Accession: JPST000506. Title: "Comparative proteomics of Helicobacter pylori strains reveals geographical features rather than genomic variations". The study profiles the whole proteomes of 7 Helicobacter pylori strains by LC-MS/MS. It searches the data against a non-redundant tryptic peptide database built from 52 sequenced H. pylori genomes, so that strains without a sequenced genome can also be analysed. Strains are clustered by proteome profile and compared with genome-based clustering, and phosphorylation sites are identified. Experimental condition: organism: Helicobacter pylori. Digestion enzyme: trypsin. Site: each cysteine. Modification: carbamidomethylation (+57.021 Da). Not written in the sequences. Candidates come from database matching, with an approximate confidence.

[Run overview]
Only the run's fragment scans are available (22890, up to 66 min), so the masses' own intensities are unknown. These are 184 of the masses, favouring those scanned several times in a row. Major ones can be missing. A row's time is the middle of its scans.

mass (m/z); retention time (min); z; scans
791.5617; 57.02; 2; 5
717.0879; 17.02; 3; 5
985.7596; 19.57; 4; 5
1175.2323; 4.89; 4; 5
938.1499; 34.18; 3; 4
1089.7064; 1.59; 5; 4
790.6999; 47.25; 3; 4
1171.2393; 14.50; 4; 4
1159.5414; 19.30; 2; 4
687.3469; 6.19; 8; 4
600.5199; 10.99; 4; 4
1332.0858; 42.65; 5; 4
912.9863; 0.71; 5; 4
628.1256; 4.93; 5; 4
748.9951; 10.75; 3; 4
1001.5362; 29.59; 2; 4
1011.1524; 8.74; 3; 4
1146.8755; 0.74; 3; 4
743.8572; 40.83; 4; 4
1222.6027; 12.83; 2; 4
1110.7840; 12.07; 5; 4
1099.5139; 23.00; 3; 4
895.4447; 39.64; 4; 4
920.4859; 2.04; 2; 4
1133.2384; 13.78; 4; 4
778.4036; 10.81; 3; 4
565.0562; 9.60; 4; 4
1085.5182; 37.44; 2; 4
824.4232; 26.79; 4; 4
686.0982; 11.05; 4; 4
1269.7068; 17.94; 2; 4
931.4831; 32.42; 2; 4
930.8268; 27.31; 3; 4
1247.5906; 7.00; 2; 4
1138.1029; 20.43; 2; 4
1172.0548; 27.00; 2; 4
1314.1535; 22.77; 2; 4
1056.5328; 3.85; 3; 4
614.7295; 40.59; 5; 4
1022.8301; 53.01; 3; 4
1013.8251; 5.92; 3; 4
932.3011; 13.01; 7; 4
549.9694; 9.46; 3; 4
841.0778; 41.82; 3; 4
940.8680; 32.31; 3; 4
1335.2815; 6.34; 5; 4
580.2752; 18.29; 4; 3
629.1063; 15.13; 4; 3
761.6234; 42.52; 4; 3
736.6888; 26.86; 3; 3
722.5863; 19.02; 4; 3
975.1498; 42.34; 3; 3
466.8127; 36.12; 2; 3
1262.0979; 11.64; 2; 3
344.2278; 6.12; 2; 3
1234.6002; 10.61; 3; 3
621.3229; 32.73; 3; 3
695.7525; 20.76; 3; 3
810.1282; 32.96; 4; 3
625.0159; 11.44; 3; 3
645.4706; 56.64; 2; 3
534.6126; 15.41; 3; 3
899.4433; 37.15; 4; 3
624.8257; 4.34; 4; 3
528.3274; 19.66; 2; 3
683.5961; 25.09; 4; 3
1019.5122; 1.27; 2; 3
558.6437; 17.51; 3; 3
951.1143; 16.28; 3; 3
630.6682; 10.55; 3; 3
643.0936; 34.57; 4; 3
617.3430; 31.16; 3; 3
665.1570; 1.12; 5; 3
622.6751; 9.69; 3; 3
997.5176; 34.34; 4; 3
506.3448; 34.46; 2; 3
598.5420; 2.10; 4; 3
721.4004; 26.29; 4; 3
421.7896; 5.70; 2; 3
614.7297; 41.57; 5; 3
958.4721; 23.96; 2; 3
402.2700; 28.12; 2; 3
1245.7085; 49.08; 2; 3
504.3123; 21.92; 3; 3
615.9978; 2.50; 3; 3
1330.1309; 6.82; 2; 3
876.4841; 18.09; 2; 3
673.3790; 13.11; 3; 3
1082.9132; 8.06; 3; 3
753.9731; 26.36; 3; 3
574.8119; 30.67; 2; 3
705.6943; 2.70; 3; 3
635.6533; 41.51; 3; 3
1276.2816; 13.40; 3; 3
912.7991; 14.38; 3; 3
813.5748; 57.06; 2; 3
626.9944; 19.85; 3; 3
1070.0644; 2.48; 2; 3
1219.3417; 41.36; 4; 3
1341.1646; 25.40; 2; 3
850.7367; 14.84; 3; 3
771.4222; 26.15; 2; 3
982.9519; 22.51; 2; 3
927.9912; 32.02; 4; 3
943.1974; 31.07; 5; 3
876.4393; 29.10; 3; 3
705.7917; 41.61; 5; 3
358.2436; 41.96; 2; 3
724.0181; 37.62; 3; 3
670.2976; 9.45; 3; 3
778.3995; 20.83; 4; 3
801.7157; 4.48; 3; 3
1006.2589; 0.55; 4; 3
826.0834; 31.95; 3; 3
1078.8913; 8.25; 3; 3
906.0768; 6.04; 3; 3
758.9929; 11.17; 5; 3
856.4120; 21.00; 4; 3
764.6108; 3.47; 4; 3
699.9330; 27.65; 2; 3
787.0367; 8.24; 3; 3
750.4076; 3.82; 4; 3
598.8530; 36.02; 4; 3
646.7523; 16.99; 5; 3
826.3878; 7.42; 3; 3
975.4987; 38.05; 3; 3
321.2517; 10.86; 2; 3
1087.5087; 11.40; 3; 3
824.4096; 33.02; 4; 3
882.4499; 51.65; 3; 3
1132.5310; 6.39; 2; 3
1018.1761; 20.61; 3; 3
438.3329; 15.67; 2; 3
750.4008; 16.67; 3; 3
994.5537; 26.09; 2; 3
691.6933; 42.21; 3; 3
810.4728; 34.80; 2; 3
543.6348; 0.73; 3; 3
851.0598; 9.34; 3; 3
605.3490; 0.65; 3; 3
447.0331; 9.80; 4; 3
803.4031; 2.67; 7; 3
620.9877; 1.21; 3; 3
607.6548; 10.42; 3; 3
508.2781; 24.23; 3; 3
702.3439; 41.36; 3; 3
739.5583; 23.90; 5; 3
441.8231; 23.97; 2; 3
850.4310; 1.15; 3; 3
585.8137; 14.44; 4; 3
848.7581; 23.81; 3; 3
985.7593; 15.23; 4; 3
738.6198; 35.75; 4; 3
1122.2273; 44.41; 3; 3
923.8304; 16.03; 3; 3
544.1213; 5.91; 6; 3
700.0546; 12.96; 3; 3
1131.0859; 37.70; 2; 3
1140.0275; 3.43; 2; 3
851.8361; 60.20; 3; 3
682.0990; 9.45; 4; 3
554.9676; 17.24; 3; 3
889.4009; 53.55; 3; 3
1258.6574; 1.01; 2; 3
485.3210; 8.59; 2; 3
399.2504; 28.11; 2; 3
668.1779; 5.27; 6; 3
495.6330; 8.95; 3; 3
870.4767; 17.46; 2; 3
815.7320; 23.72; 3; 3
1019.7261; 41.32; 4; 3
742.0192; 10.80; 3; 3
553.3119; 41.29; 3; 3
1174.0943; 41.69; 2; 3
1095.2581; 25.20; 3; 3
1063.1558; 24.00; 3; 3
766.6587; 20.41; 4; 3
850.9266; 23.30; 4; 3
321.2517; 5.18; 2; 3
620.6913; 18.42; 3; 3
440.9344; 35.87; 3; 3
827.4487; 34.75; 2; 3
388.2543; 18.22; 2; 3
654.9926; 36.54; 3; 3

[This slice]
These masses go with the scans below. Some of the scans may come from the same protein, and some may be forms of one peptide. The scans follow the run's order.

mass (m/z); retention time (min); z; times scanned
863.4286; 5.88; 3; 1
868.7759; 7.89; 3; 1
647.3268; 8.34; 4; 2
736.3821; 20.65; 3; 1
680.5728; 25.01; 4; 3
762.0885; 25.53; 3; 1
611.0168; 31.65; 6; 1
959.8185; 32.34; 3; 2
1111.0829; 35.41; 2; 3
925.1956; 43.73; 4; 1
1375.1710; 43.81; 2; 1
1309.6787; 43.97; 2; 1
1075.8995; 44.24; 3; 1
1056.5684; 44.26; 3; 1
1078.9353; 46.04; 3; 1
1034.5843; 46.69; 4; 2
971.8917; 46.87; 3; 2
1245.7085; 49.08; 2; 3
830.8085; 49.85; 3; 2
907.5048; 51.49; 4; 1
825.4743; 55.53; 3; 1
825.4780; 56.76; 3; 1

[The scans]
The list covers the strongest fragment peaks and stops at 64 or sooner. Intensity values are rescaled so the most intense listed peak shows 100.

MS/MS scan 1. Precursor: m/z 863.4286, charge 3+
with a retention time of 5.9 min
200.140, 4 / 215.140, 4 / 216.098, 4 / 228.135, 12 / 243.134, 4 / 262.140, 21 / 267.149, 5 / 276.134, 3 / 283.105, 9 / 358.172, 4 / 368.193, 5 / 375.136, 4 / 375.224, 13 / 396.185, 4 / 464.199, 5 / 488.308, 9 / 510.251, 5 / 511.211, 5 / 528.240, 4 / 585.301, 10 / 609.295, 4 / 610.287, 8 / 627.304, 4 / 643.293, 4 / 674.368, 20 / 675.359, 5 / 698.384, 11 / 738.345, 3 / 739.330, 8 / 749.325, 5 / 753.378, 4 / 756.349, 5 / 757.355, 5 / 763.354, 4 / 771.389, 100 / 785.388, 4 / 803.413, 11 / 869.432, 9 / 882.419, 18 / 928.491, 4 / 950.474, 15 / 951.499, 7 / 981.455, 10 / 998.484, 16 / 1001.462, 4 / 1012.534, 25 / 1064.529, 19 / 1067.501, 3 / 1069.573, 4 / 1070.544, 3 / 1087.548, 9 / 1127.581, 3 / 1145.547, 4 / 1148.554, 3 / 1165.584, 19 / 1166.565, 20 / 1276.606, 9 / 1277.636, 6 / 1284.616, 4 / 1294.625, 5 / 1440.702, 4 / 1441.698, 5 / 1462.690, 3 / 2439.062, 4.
Annotated peaks: y2 (262.140), y4 (464.199), y7 (771.389), y9 (1012.534), b2 (228.135), b5 (585.301), b6 (698.384), b9 (1087.548), y7-18 (753.378), y8-17 (882.419), a2 (200.140), int. TQQ (358.172)
What it could be: {"INTQQIQNFM(ox)ENVIQPPISDDK": "90%"}

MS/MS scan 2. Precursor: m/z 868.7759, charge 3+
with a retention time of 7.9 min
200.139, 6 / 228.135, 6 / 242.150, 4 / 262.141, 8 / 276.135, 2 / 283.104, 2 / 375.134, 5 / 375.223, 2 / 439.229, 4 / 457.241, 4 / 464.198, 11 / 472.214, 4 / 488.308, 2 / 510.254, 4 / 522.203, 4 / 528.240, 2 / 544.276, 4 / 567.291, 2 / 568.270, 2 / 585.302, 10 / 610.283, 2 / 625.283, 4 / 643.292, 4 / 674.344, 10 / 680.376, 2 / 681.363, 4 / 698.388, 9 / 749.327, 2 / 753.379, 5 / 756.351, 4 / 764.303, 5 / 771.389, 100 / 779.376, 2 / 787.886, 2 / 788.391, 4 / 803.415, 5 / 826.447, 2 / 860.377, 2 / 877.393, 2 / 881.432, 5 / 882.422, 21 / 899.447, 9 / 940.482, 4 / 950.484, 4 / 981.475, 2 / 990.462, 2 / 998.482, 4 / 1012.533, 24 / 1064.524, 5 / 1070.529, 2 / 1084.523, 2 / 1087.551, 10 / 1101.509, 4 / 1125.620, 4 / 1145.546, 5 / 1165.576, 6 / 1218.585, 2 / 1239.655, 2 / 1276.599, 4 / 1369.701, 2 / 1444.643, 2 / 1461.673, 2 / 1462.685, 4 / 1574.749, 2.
Annotated peaks: y2 (262.141), y4 (464.198), y6 (674.344), y7 (771.389), y8 (899.447), y9 (1012.533), y10 (1125.620), y11 (1239.655), b2 (228.135), b4 (457.241), y7-18 (753.379), y8-18 (881.432), y8-17 (882.422), b4-18 (439.229), b10-18 (1218.585), b12-18 (1461.673), b13-18^2 (787.886), a2 (200.139), int. IQ (242.150), int. PPISD (510.254), int. PPISDD (625.283), b13-18^2 M+1 (788.391)
What it could be: {"INTQTIRDFM(ox)ENIIQPPISDDK": "50%", "INTQTIRNFM(ox)ENIIQPPISDDK as its M+1 isotope": "40%"}
More than one sequence is compatible with the scan.

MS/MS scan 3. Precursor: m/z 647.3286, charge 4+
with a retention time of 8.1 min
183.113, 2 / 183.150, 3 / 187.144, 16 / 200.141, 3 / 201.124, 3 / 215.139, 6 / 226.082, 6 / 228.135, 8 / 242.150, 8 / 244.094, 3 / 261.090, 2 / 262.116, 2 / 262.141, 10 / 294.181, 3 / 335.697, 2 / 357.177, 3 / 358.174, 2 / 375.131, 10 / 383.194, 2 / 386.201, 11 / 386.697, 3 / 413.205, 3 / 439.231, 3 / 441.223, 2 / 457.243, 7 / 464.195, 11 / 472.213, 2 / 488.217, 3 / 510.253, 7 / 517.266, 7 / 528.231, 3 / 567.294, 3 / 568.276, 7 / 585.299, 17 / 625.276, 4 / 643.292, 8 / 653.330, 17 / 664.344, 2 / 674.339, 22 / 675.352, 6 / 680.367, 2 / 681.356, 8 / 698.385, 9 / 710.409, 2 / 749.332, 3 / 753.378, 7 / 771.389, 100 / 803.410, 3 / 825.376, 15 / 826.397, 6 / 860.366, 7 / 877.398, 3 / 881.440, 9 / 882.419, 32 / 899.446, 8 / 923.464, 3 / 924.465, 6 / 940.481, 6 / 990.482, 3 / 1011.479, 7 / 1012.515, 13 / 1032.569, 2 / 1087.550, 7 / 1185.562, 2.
Annotated peaks: y2 (262.141), y4 (464.195), y6 (674.339), y7 (771.389), y7^2 (386.201), y8 (899.446), y9 (1012.515), b2 (228.135), b4 (457.243), b5 (585.299), b6 (698.385), b8 (940.481), b9 (1087.550), y7-18 (753.378), y8-18 (881.440), y8-17 (882.419), y8-18^2 (441.223), b4-18 (439.231), b5-18 (567.294), b5-17 (568.276), b6-18 (680.367), b6-17 (681.356), b8-17 (923.464), a2 (200.141), int. IS-18 (183.113), int. IS (201.124), int. EN-18 (226.082), int. QI (242.150), int. EN (244.094), int. ME (261.090), int. NF (262.116), int. ENI (357.177), int. TQQ (358.174), int. MEN (375.131), int. PISD (413.205), int. NTQQ (472.213), int. MENI (488.217), int. PPISD (510.253), int. PISDD (528.231)
What it could be: {"INTQQIQNFMENIIQPPISDDK": "99%"}

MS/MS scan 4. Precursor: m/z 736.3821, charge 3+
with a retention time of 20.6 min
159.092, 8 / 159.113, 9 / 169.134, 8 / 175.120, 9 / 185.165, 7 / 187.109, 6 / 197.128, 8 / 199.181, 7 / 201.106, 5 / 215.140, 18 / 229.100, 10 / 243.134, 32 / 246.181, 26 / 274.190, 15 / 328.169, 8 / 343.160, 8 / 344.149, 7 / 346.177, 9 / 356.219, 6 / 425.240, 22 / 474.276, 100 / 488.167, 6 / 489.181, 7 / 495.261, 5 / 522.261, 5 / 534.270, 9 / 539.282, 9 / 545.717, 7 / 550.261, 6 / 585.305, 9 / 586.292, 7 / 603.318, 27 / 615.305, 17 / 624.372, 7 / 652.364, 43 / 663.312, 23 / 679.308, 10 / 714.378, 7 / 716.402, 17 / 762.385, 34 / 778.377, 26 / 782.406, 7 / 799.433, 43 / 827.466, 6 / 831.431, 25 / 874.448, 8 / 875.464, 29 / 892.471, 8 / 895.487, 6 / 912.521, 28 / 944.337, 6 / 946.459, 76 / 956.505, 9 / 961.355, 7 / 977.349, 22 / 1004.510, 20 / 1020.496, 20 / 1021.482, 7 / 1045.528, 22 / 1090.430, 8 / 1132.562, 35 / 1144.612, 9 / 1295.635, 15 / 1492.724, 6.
Annotated peaks: y2 (246.181), y4 (474.276), y5 (603.318), y6 (716.402), y7 (831.431), y8 (946.459), y9 (1045.528), y10 (1132.562), y11 (1295.635), b2 (197.128), b4 (425.240), b5 (539.282), b6 (652.364), b7 (799.433), b8 (912.521), y5-18 (585.305), y5-17 (586.292), b5-17 (522.261), b7-17 (782.406), b8-17 (895.487), b10-18 (1144.612), a2 (169.134), a6 (624.372), int. SV-28 (159.113), int. SV (187.109), int. PM-28 (201.106), int. LE-28 (215.140), int. PM (229.100), int. LE (243.134), int. PMV (328.169), int. LDN (343.160)
What it could be: {"PVLDNIFLYSVDDLEPMVK": "99%"}

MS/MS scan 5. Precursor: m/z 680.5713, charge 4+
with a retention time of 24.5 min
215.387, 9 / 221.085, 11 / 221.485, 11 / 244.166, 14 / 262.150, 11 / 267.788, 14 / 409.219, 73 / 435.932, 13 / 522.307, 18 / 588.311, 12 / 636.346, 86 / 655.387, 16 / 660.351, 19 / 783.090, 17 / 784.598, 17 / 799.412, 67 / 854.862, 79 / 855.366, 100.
Annotated peaks: y2 (262.150), y3 (409.219), y5 (636.346)
What it could be: {"FGVCEGESVLEMQDYPKNLNFSR": "30%", "anything else": "70%"}

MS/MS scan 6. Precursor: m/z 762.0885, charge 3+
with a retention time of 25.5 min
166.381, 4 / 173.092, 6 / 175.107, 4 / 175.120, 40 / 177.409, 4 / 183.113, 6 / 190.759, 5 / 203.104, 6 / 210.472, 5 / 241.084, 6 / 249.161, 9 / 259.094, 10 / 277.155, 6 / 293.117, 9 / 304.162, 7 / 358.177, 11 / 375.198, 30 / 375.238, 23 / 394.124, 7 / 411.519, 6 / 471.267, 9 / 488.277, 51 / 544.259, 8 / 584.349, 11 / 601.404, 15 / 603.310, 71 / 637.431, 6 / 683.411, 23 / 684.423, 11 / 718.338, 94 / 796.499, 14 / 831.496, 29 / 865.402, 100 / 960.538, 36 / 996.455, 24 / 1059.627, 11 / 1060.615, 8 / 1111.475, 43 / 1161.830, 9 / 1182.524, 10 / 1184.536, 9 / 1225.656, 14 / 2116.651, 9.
Annotated peaks: y1 (175.120), y3 (375.238), y5 (601.404), y7 (831.496), y8 (960.538), b3 (358.177), b4 (471.267), b5 (584.349), b6 (683.411), b7 (796.499), b11 (1225.656)
What it could be: {"IPM(ox)ILVLGNEEVETEILSIR": "99%"}

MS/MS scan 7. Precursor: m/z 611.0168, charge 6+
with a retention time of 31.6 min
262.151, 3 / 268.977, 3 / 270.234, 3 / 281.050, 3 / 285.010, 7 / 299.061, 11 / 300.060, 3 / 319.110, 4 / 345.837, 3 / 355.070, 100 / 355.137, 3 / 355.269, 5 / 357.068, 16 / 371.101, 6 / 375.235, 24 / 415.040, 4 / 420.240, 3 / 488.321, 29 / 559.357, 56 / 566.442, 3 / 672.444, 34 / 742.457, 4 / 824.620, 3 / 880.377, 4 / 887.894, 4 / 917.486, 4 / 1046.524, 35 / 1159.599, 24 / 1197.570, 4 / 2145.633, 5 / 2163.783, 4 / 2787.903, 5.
Annotated peaks: y2 (262.151), y3 (375.235), y4 (488.321), y5 (559.357)
What it could be: {"(ac)-DFLEIVGQVPLKGEVEISGAKNSALPILAAALLSR": "50%", "anything else": "50%"}

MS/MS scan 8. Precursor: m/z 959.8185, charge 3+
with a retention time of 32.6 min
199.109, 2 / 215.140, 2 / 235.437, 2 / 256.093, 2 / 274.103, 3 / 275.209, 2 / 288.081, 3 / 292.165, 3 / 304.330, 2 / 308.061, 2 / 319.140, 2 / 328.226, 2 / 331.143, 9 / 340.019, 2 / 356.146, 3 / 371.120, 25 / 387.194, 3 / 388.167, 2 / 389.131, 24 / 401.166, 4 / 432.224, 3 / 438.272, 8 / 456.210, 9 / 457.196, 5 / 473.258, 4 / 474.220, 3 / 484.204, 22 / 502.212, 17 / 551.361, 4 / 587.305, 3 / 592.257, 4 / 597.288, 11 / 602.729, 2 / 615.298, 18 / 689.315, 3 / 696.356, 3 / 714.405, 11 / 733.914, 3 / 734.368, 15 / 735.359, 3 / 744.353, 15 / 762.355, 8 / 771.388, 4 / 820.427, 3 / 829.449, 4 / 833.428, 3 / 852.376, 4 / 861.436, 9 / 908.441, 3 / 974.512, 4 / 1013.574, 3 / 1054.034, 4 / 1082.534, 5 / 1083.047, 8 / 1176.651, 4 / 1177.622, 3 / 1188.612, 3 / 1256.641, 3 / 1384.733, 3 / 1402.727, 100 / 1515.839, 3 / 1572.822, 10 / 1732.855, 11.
Annotated peaks: y2 (275.209), y3 (438.272), y4 (551.361), y5 (714.405), y6 (829.449), y8 (1013.574), y9 (1176.651), y11 (1402.727), y12 (1515.839), y13 (1572.822), y14 (1732.855), y18^2 (1054.034), y19^2 (1082.534), y21^2 (1188.612), b3 (288.081), b4 (389.131), b5 (502.212), b6 (615.298), b8 (771.388), y11-18 (1384.733), b4-18 (371.120), b5-18 (484.204), b6-18 (597.288), b7-18 (696.356), a5 (474.220), a6 (587.305), int. TI (215.140), int. GDT-18 (256.093), int. GDT (274.103), int. YK (292.165), int. GGFG (319.140), int. TIL (328.226), int. GLC (331.143), int. GLCG (388.167), int. PEYAID (689.315)
What it could be: {"DGDTILVGGFGLCGIPEYAIDYIYKK": "99%"}

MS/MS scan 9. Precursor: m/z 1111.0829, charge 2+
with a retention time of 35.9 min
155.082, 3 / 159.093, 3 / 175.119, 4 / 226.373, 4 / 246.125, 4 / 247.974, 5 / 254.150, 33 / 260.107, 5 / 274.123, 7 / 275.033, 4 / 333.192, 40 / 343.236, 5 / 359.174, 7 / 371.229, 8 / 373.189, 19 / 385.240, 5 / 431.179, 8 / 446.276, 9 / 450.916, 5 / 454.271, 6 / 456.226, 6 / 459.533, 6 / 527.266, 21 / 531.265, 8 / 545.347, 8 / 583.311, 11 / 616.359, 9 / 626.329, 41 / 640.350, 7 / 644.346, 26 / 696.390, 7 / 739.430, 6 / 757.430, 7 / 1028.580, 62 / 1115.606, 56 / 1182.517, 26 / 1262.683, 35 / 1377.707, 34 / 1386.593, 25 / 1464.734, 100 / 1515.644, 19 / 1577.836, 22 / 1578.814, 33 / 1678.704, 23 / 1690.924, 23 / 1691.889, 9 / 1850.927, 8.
Annotated peaks: y1 (175.119), y9 (1028.580), y14 (1690.924), b3 (260.107), b4 (373.189), b6 (531.265)
What it could be: {"MGAIASYYAHKIILTSDNPR": "35%", "anything else": "65%"}

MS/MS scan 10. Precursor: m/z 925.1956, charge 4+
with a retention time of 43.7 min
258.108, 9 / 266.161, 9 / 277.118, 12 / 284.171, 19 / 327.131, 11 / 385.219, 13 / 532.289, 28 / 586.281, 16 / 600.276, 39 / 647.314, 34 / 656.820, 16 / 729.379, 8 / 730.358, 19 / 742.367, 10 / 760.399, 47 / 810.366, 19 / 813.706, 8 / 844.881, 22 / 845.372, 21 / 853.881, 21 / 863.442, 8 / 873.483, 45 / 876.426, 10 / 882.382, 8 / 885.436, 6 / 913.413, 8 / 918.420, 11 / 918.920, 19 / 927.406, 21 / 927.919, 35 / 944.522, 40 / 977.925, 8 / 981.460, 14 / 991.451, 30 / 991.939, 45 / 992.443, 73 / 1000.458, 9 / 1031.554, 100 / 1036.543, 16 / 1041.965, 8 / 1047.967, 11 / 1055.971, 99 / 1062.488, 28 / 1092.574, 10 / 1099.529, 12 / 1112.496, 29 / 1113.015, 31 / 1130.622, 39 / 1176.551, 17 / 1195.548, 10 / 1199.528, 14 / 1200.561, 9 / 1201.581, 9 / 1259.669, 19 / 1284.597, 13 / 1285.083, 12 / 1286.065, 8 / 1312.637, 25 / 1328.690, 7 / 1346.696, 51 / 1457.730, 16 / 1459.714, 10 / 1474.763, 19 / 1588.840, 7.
Annotated peaks: y2 (284.171), y5 (647.314), y6 (760.399), y7 (873.483), y8 (944.522), y9 (1031.554), y10 (1130.622), y11 (1259.669), y12 (1346.696), y13 (1474.763), b3 (385.219), b4 (532.289), b7 (876.426), b8 (991.451), b9 (1062.488), b10 (1199.528), b10^2 (600.276), b11 (1312.637), b11^2 (656.820), b12 (1459.714), b12^2 (730.358), b13^2 (810.366), b14^2 (853.881), b15^2 (927.406), b16^2 (991.939), b17^2 (1055.971), b18^2 (1112.496), b19^2 (1176.551), b20^3 (813.706), b21^2 (1284.597), y2-18 (266.161), y12-18 (1328.690), y13-17 (1457.730), y13-17^2 (729.379), b14-18^2 (844.881), b14-17^2 (845.372), b15-18^2 (918.420), b15-17^2 (918.920), int. EQ (258.108), int. EF (277.118), b16^2 M+1 (992.443)
What it could be: {"VREFTQDDAHIFCSFEQIQSEVSAILDFTHK": "99%"}

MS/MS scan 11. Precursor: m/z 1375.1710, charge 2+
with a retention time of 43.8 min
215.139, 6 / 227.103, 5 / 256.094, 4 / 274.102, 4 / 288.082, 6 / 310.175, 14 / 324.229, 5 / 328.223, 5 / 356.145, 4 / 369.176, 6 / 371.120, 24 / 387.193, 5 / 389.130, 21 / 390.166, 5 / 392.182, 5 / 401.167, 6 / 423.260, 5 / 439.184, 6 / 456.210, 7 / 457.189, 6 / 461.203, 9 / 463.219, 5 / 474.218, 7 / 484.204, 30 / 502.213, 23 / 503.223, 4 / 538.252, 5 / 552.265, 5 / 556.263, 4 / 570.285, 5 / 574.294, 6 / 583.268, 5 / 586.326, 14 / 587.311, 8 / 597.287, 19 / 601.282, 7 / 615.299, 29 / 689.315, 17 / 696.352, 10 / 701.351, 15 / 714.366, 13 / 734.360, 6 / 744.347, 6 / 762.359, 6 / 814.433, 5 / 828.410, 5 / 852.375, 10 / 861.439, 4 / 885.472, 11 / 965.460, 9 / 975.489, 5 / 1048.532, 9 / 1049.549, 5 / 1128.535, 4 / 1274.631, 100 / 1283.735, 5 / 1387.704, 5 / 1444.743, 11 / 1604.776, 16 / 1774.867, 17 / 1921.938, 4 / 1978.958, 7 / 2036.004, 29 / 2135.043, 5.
Against scan 8, this peptide measures about 128.11 Da lighter. Shared peaks include scan 8's b3, b4, b5 and b6. Shifted by that mass: scan 8's y4 to 423.260 (y3 here), y6 to 701.351 (y5 here), y8 to 885.472 (y7 here), y9 to 1048.532 (y8 here), y11 to 1274.631 (y10 here).
Annotated peaks: y2 (310.175), y3 (423.260), y4 (586.326), y5 (701.351), y6 (814.433), y7 (885.472), y8 (1048.532), y10 (1274.631), y11 (1387.704), y12 (1444.743), y13 (1604.776), y15 (1774.867), y16 (1921.938), y17 (1978.958), y19 (2135.043), b3 (288.082), b4 (389.130), b5 (502.213), b6 (615.299), b7 (714.366), b9 (828.410), b4-18 (371.120), b5-18 (484.204), b6-18 (597.287), b7-18 (696.352), a5 (474.218), int. TI (215.139), int. PE (227.103), int. GDT-18 (256.094), int. GDT (274.102), int. TIL (328.223), int. PEY (390.166), int. IDY (392.182), int. PEYA (461.203), int. YAID (463.219), int. PEYAID (689.315)
What it could be: {"DGDTILVGGFGLCGIPEYAIDYIYK": "99%"}

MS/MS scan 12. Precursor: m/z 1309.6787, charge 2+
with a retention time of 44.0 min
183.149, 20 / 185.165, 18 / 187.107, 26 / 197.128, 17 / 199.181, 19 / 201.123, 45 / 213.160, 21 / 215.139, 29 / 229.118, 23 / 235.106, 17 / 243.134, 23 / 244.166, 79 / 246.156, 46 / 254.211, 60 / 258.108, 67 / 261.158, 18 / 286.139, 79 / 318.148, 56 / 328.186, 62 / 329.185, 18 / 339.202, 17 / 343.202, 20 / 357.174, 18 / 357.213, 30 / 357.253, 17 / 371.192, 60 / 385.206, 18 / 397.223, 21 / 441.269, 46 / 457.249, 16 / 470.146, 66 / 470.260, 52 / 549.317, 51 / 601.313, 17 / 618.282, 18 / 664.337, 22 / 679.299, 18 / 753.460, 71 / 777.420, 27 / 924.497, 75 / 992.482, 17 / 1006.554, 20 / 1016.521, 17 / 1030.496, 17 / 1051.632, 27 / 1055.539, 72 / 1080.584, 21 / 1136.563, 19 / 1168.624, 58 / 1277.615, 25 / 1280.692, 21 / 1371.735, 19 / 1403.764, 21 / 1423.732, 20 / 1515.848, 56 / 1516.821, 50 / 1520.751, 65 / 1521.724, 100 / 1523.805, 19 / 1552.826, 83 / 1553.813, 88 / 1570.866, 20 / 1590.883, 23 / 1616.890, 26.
Annotated peaks: y2 (244.166), y3 (357.253), y6 (753.460), y10 (1051.632), y14 (1523.805), b6 (601.313)
What it could be: {"LGMELGLFSFDDEIGAGLPLWLPK": "90%"}

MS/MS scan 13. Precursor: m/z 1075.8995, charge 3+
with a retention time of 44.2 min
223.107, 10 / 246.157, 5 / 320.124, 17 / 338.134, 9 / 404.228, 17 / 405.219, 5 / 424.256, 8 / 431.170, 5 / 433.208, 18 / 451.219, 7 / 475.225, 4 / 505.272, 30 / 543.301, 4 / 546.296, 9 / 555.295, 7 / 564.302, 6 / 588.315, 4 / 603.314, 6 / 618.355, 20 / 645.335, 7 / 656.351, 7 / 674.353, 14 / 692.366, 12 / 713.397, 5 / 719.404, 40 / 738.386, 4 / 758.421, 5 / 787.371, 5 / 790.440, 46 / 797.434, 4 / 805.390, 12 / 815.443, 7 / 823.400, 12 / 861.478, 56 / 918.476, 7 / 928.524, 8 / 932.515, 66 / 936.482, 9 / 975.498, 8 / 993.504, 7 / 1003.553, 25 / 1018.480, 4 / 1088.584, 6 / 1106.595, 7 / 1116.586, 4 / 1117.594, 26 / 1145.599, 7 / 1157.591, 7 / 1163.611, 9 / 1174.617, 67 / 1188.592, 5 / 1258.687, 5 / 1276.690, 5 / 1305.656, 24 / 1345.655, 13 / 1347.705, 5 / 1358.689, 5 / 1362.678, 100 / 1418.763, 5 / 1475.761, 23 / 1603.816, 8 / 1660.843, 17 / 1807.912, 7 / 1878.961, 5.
Annotated peaks: y2 (246.157), y4 (404.228), y5 (505.272), y6 (618.355), y7 (719.404), y8 (790.440), y9 (861.478), y10 (932.515), y11 (1003.553), y12 (1117.594), y13 (1174.617), y14 (1305.656), y15 (1362.678), y16 (1475.761), y16^2 (738.386), y18 (1603.816), y19 (1660.843), y20 (1807.912), y21 (1878.961), y22^2 (975.498), y26^2 (1145.599), b3 (338.134), b4 (451.219), b5 (564.302), b7 (692.366), b8 (823.400), b9 (936.482), b10 (993.504), b11 (1106.595), b12 (1163.611), b13 (1276.690), b15 (1418.763), y13-17 (1157.591), y15-17 (1345.655), b3-18 (320.124), b4-18 (433.208), b5-18 (546.296), b6-18 (603.314), b7-18 (674.353), b8-18 (805.390), b9-18 (918.476), b11-18 (1088.584), b13-18 (1258.687), a2 (223.107)
What it could be: {"SYSILGAMIGLGIAAFGGAIGMGNAAAATITGTAR": "99%"}

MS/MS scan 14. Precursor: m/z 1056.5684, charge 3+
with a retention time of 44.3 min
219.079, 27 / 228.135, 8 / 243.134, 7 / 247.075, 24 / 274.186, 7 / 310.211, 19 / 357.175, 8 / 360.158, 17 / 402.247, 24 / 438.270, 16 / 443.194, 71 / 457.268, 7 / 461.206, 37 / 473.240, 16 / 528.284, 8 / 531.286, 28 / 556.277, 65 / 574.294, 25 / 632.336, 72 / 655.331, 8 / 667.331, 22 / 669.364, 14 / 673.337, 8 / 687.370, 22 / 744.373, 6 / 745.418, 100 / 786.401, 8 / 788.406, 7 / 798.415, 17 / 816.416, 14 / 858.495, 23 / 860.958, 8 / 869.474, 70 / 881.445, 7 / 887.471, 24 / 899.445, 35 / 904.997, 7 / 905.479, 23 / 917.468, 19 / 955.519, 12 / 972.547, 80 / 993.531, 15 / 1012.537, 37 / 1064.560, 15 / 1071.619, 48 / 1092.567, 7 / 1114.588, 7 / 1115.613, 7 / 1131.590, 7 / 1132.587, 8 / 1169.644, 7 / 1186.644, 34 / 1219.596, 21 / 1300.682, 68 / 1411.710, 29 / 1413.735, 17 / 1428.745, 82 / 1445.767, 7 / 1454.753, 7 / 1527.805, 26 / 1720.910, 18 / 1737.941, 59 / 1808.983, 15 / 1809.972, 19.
Annotated peaks: y2 (274.186), y3 (402.247), y4 (531.286), y5 (632.336), y6 (745.418), y7 (858.495), y8 (972.547), y9 (1071.619), y10 (1186.644), y11 (1300.682), y12 (1428.745), y15 (1737.941), y15^2 (869.474), y16 (1808.983), y16^2 (904.997), b2 (247.075), b3 (360.158), b4 (461.206), b5 (574.294), b6 (687.370), b7 (816.416), b8 (917.468), b10 (1131.590), b14 (1527.805), y8-17 (955.519), y12-17 (1411.710), y15-17 (1720.910), y15-17^2 (860.958), b4-18 (443.194), b5-18 (556.277), b6-18 (669.364), b7-18 (798.415), b8-18 (899.445), b9-18 (1012.537), a2 (219.079), int. VQ (228.135), int. LE (243.134), int. PLV (310.211), int. EQV (357.175), int. PLVQ (438.270), int. TILE (457.268), b10 M+1 (1132.587), y16 M+1 (1809.972)
What it could be: {"DMLTILETITDIAPLVQNDVNILTEQVR": "99%"}

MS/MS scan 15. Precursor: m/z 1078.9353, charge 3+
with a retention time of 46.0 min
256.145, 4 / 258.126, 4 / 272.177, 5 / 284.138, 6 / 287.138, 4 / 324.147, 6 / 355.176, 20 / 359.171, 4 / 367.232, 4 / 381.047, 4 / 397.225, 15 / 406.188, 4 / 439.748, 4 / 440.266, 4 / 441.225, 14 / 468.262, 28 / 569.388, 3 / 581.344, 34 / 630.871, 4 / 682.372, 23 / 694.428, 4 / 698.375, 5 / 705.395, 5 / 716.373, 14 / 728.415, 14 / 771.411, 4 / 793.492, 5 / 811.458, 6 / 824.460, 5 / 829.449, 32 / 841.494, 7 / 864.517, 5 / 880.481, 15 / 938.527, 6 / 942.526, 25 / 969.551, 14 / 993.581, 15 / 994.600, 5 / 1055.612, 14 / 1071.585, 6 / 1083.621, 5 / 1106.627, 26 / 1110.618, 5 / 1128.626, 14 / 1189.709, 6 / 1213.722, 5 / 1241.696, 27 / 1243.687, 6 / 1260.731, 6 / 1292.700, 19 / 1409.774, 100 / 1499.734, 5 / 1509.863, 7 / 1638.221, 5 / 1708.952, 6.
Annotated peaks: y3 (441.225), y5 (682.372), y8 (1055.612), y11 (1409.774), y11^2 (705.395), y13 (1708.952), b6 (716.373), b7 (829.449), b8 (942.526), b9 (1071.585), b10 (1128.626), b11 (1241.696), b6-18 (698.375), b7-18 (811.458), b10-18 (1110.618), int. PW-28 (256.145), int. AW (258.126), int. PW (284.138), int. HW (324.147), int. PAW (355.176), int. TAW (359.171), int. PWL (397.225), int. PWLA (468.262), int. PWLAI (581.344), int. PWLAII (694.428), int. PAWLLF (728.415)
What it could be: {"FTPWLAIIEGILTAWIPAWLLFIQHWV": "90%"}

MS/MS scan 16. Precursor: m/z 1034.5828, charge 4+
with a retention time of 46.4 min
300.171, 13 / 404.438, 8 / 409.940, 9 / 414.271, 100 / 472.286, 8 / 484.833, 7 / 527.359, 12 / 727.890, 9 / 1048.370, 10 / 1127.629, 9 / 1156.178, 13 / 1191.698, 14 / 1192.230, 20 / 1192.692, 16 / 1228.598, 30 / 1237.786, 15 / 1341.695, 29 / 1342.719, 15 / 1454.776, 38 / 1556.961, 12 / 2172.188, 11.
Annotated peaks: y4 (414.271), y5 (527.359), y11 (1237.786), y14 (1556.961), y20^2 (1156.178), y21^2 (1191.698), b11 (1228.598), b12 (1341.695), b13 (1454.776), int. IW (300.171)
What it could be: {"VLGITEGDWWAIIWLAWGVLWLTAFIENILKIPLGK": "90%"}

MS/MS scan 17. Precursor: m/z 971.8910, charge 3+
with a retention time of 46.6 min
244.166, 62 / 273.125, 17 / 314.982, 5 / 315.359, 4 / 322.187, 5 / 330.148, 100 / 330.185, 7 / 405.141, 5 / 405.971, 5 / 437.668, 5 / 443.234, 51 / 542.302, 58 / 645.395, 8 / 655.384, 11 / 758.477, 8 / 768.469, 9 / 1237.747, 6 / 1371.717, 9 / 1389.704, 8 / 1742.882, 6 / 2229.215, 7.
Annotated peaks: y2 (244.166), b2 (273.125), b3 (330.148), b4 (443.234), b5 (542.302), b6 (655.384), b7 (768.469)
What it could be: {"(fo)-MLGLVLLYVGIVLISNGICGLTKVDPK": "40%", "anything else": "60%"}

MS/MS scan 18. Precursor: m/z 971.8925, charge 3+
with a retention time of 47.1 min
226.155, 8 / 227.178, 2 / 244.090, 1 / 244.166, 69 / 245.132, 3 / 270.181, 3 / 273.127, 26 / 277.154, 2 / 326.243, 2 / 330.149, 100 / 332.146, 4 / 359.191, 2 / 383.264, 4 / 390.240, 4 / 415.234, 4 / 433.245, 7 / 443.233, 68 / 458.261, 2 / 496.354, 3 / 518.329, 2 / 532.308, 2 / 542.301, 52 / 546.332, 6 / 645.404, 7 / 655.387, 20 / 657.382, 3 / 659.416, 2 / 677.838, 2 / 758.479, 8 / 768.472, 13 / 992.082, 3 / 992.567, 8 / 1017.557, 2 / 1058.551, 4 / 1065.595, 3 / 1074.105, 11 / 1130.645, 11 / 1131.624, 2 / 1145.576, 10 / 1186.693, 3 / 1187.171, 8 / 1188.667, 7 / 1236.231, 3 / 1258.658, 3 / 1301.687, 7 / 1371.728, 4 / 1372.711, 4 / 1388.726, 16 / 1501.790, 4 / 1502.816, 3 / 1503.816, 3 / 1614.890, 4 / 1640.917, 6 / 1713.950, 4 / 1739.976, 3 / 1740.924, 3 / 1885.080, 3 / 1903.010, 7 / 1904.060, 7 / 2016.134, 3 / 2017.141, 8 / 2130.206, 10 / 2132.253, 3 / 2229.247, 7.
Annotated peaks: y2 (244.166), y3 (359.191), y4 (458.261), y9 (1017.557), y10 (1130.645), y12 (1301.687), y13 (1388.726), y14 (1501.790), y15 (1614.890), y16 (1713.950), y19^2 (992.082), y22^2 (1186.693), y23^2 (1236.231), b2 (273.127), b3 (330.149), b4 (443.233), b5 (542.301), b6 (655.387), b7 (768.472), y2-18 (226.155), a2 (245.132), int. LL (227.178), int. GLV (270.181), int. LY (277.154), int. LVL (326.243), int. LGLV (383.264), int. LLY (390.240), int. LYVG (433.245)
What it could be: {"(fo)-MLGLVLLYVGIVLISNGICGLTKVDPK": "90%"}

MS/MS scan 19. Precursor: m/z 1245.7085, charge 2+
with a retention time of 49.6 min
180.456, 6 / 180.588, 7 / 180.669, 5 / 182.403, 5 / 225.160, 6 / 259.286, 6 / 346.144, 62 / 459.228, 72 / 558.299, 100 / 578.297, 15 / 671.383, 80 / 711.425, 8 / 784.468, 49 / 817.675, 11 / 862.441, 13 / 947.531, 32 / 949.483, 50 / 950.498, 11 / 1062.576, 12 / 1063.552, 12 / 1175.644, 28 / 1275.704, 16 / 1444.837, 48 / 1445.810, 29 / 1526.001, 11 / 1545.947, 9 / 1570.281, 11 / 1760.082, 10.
Annotated peaks: y5 (578.297), y8 (862.441), y9 (949.483), y10 (1062.576), y11 (1175.644), y14 (1444.837), b3 (346.144), b4 (459.228), b5 (558.299), b6 (671.383), b7 (784.468), b8 (947.531)
What it could be: {"(fo)-M(ox)LGLVLLYVGIVLISNGICGLTK": "90%"}

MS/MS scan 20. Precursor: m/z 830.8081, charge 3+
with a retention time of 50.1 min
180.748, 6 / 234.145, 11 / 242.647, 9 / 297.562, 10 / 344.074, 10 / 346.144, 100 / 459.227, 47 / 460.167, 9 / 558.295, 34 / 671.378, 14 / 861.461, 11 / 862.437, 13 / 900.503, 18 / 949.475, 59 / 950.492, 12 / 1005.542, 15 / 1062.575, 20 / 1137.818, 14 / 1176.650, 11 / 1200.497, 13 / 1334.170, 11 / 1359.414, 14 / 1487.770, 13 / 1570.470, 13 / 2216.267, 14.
Annotated peaks: y8 (862.437), y9 (949.475), b3 (346.144), b4 (459.227), b5 (558.295), b6 (671.378)
What it could be: {"(fo)-M(ox)LGLVLLYVGIVLISNGICGLTK": "40%", "anything else": "60%"}

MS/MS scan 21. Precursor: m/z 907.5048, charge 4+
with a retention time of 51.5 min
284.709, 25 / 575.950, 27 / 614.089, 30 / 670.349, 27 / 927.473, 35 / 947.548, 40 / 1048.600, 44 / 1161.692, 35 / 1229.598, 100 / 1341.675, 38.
Annotated peaks: y8 (947.548), y9 (1048.600), y10 (1161.692), b12 (1341.675)
What it could be: {"VLGITEGDWWAIIWLAWGVLWLTAFIENILK": "60%", "anything else": "40%"}

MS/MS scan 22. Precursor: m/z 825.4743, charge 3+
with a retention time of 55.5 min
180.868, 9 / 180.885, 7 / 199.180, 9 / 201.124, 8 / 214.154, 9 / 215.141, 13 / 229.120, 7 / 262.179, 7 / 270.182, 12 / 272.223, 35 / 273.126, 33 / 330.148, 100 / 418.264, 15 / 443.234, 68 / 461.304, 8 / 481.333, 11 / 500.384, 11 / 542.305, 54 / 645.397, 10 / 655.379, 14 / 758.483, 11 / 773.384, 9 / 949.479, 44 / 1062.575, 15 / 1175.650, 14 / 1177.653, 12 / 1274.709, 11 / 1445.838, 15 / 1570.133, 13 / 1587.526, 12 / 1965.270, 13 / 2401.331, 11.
Annotated peaks: y4 (418.264), y9 (949.479), y10 (1062.575), y11 (1175.650), y12 (1274.709), b2 (273.126), b3 (330.148), b4 (443.234), b5 (542.305), b6 (655.379), y4-17^2 (201.124), int. LT (215.141), int. GLV (270.182)
What it could be: {"(fo)-MLGLVLLYVGIVLISNGICGLTK": "40%", "anything else": "60%"}

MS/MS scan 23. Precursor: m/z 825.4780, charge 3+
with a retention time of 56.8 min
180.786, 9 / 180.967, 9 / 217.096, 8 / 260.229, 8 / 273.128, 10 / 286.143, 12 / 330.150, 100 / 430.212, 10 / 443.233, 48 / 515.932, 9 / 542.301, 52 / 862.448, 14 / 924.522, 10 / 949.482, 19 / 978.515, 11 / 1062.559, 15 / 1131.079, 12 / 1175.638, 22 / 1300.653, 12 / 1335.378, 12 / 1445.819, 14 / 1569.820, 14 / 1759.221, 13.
Annotated peaks: y8 (862.448), y9 (949.482), y10 (1062.559), y11 (1175.638), b2 (273.128), b3 (330.150), b4 (443.233), b5 (542.301)
What it could be: {"(fo)-MLGLVLLYVGIVLISNGICGLTK": "40%", "anything else": "60%"}

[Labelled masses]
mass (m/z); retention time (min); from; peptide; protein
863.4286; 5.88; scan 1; INTQQIQNFM(ox)ENVIQPPISDDK; a variant or close relative of cagA
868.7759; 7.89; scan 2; INTQTIRDFM(ox)ENIIQPPISDDK (uncertain); a variant or close relative of cagA, if the peptide is right
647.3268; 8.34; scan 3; INTQQIQNFMENIIQPPISDDK; a variant or close relative of cagA
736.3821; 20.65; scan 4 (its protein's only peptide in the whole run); PVLDNIFLYSVDDLEPMVK; hemA (rests on one peptide)
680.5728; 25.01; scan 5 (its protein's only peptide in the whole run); FGVCEGESVLEMQDYPKNLNFSR (only a guess); Uncharacterized protein (A0A060PR74), if the peptide is right (rests on one peptide)
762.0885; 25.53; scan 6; IPM(ox)ILVLGNEEVETEILSIR; thrS
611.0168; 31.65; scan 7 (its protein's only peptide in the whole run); (ac)-DFLEIVGQVPLKGEVEISGAKNSALPILAAALLSR (uncertain); a variant or close relative of murA, if the peptide is right (rests on one peptide)
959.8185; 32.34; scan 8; DGDTILVGGFGLCGIPEYAIDYIYKK; scoA
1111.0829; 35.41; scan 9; MGAIASYYAHKIILTSDNPR (only a guess); murE, if the peptide is right
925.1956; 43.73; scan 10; VREFTQDDAHIFCSFEQIQSEVSAILDFTHK; thrS
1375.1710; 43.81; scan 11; DGDTILVGGFGLCGIPEYAIDYIYK; scoA
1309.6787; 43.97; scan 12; LGMELGLFSFDDEIGAGLPLWLPK; a variant or close relative of thrS
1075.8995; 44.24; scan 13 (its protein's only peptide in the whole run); SYSILGAMIGLGIAAFGGAIGMGNAAAATITGTAR; atpE (rests on one peptide)
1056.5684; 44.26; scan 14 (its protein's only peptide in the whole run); DMLTILETITDIAPLVQNDVNILTEQVR; flhA (rests on one peptide)
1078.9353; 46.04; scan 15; FTPWLAIIEGILTAWIPAWLLFIQHWV; ureI
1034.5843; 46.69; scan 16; VLGITEGDWWAIIWLAWGVLWLTAFIENILKIPLGK; ureI
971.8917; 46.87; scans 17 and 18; (fo)-MLGLVLLYVGIVLISNGICGLTKVDPK; ureI
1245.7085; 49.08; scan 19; (fo)-M(ox)LGLVLLYVGIVLISNGICGLTK; ureI
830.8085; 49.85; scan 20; (fo)-M(ox)LGLVLLYVGIVLISNGICGLTK (only a guess); ureI, if the peptide is right
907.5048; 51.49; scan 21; VLGITEGDWWAIIWLAWGVLWLTAFIENILK (uncertain); ureI, if the peptide is right
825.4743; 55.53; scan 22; (fo)-MLGLVLLYVGIVLISNGICGLTK (only a guess); ureI, if the peptide is right
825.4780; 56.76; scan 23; (fo)-MLGLVLLYVGIVLISNGICGLTK (only a guess); ureI, if the peptide is right

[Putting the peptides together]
- Scans 1 and 3: 2 peptides of Cag pathogenicity island protein (cagA, Q8KZI6) or of its close relatives. Scan 2 may belong here too.
- Scans 6, 10 and 12: 3 peptides of Threonine--tRNA ligase (thrS, P56071) or of its close relatives.
- Scans 8 and 11: 2 peptides of Succinyl-CoA:3-ketoacid coenzyme A transferase subunit A (scoA, Q9ZLE3). These scans cover residues 17-42 of its 232 residues.
- Scans 15, 16, 18 and 19: 4 peptides of Acid-activated urea channel (ureI, Q09068). These scans cover residues 1-27 and 133-195 of its 195 residues. Scans 17, 20, 21, 22 and 23 may belong here too.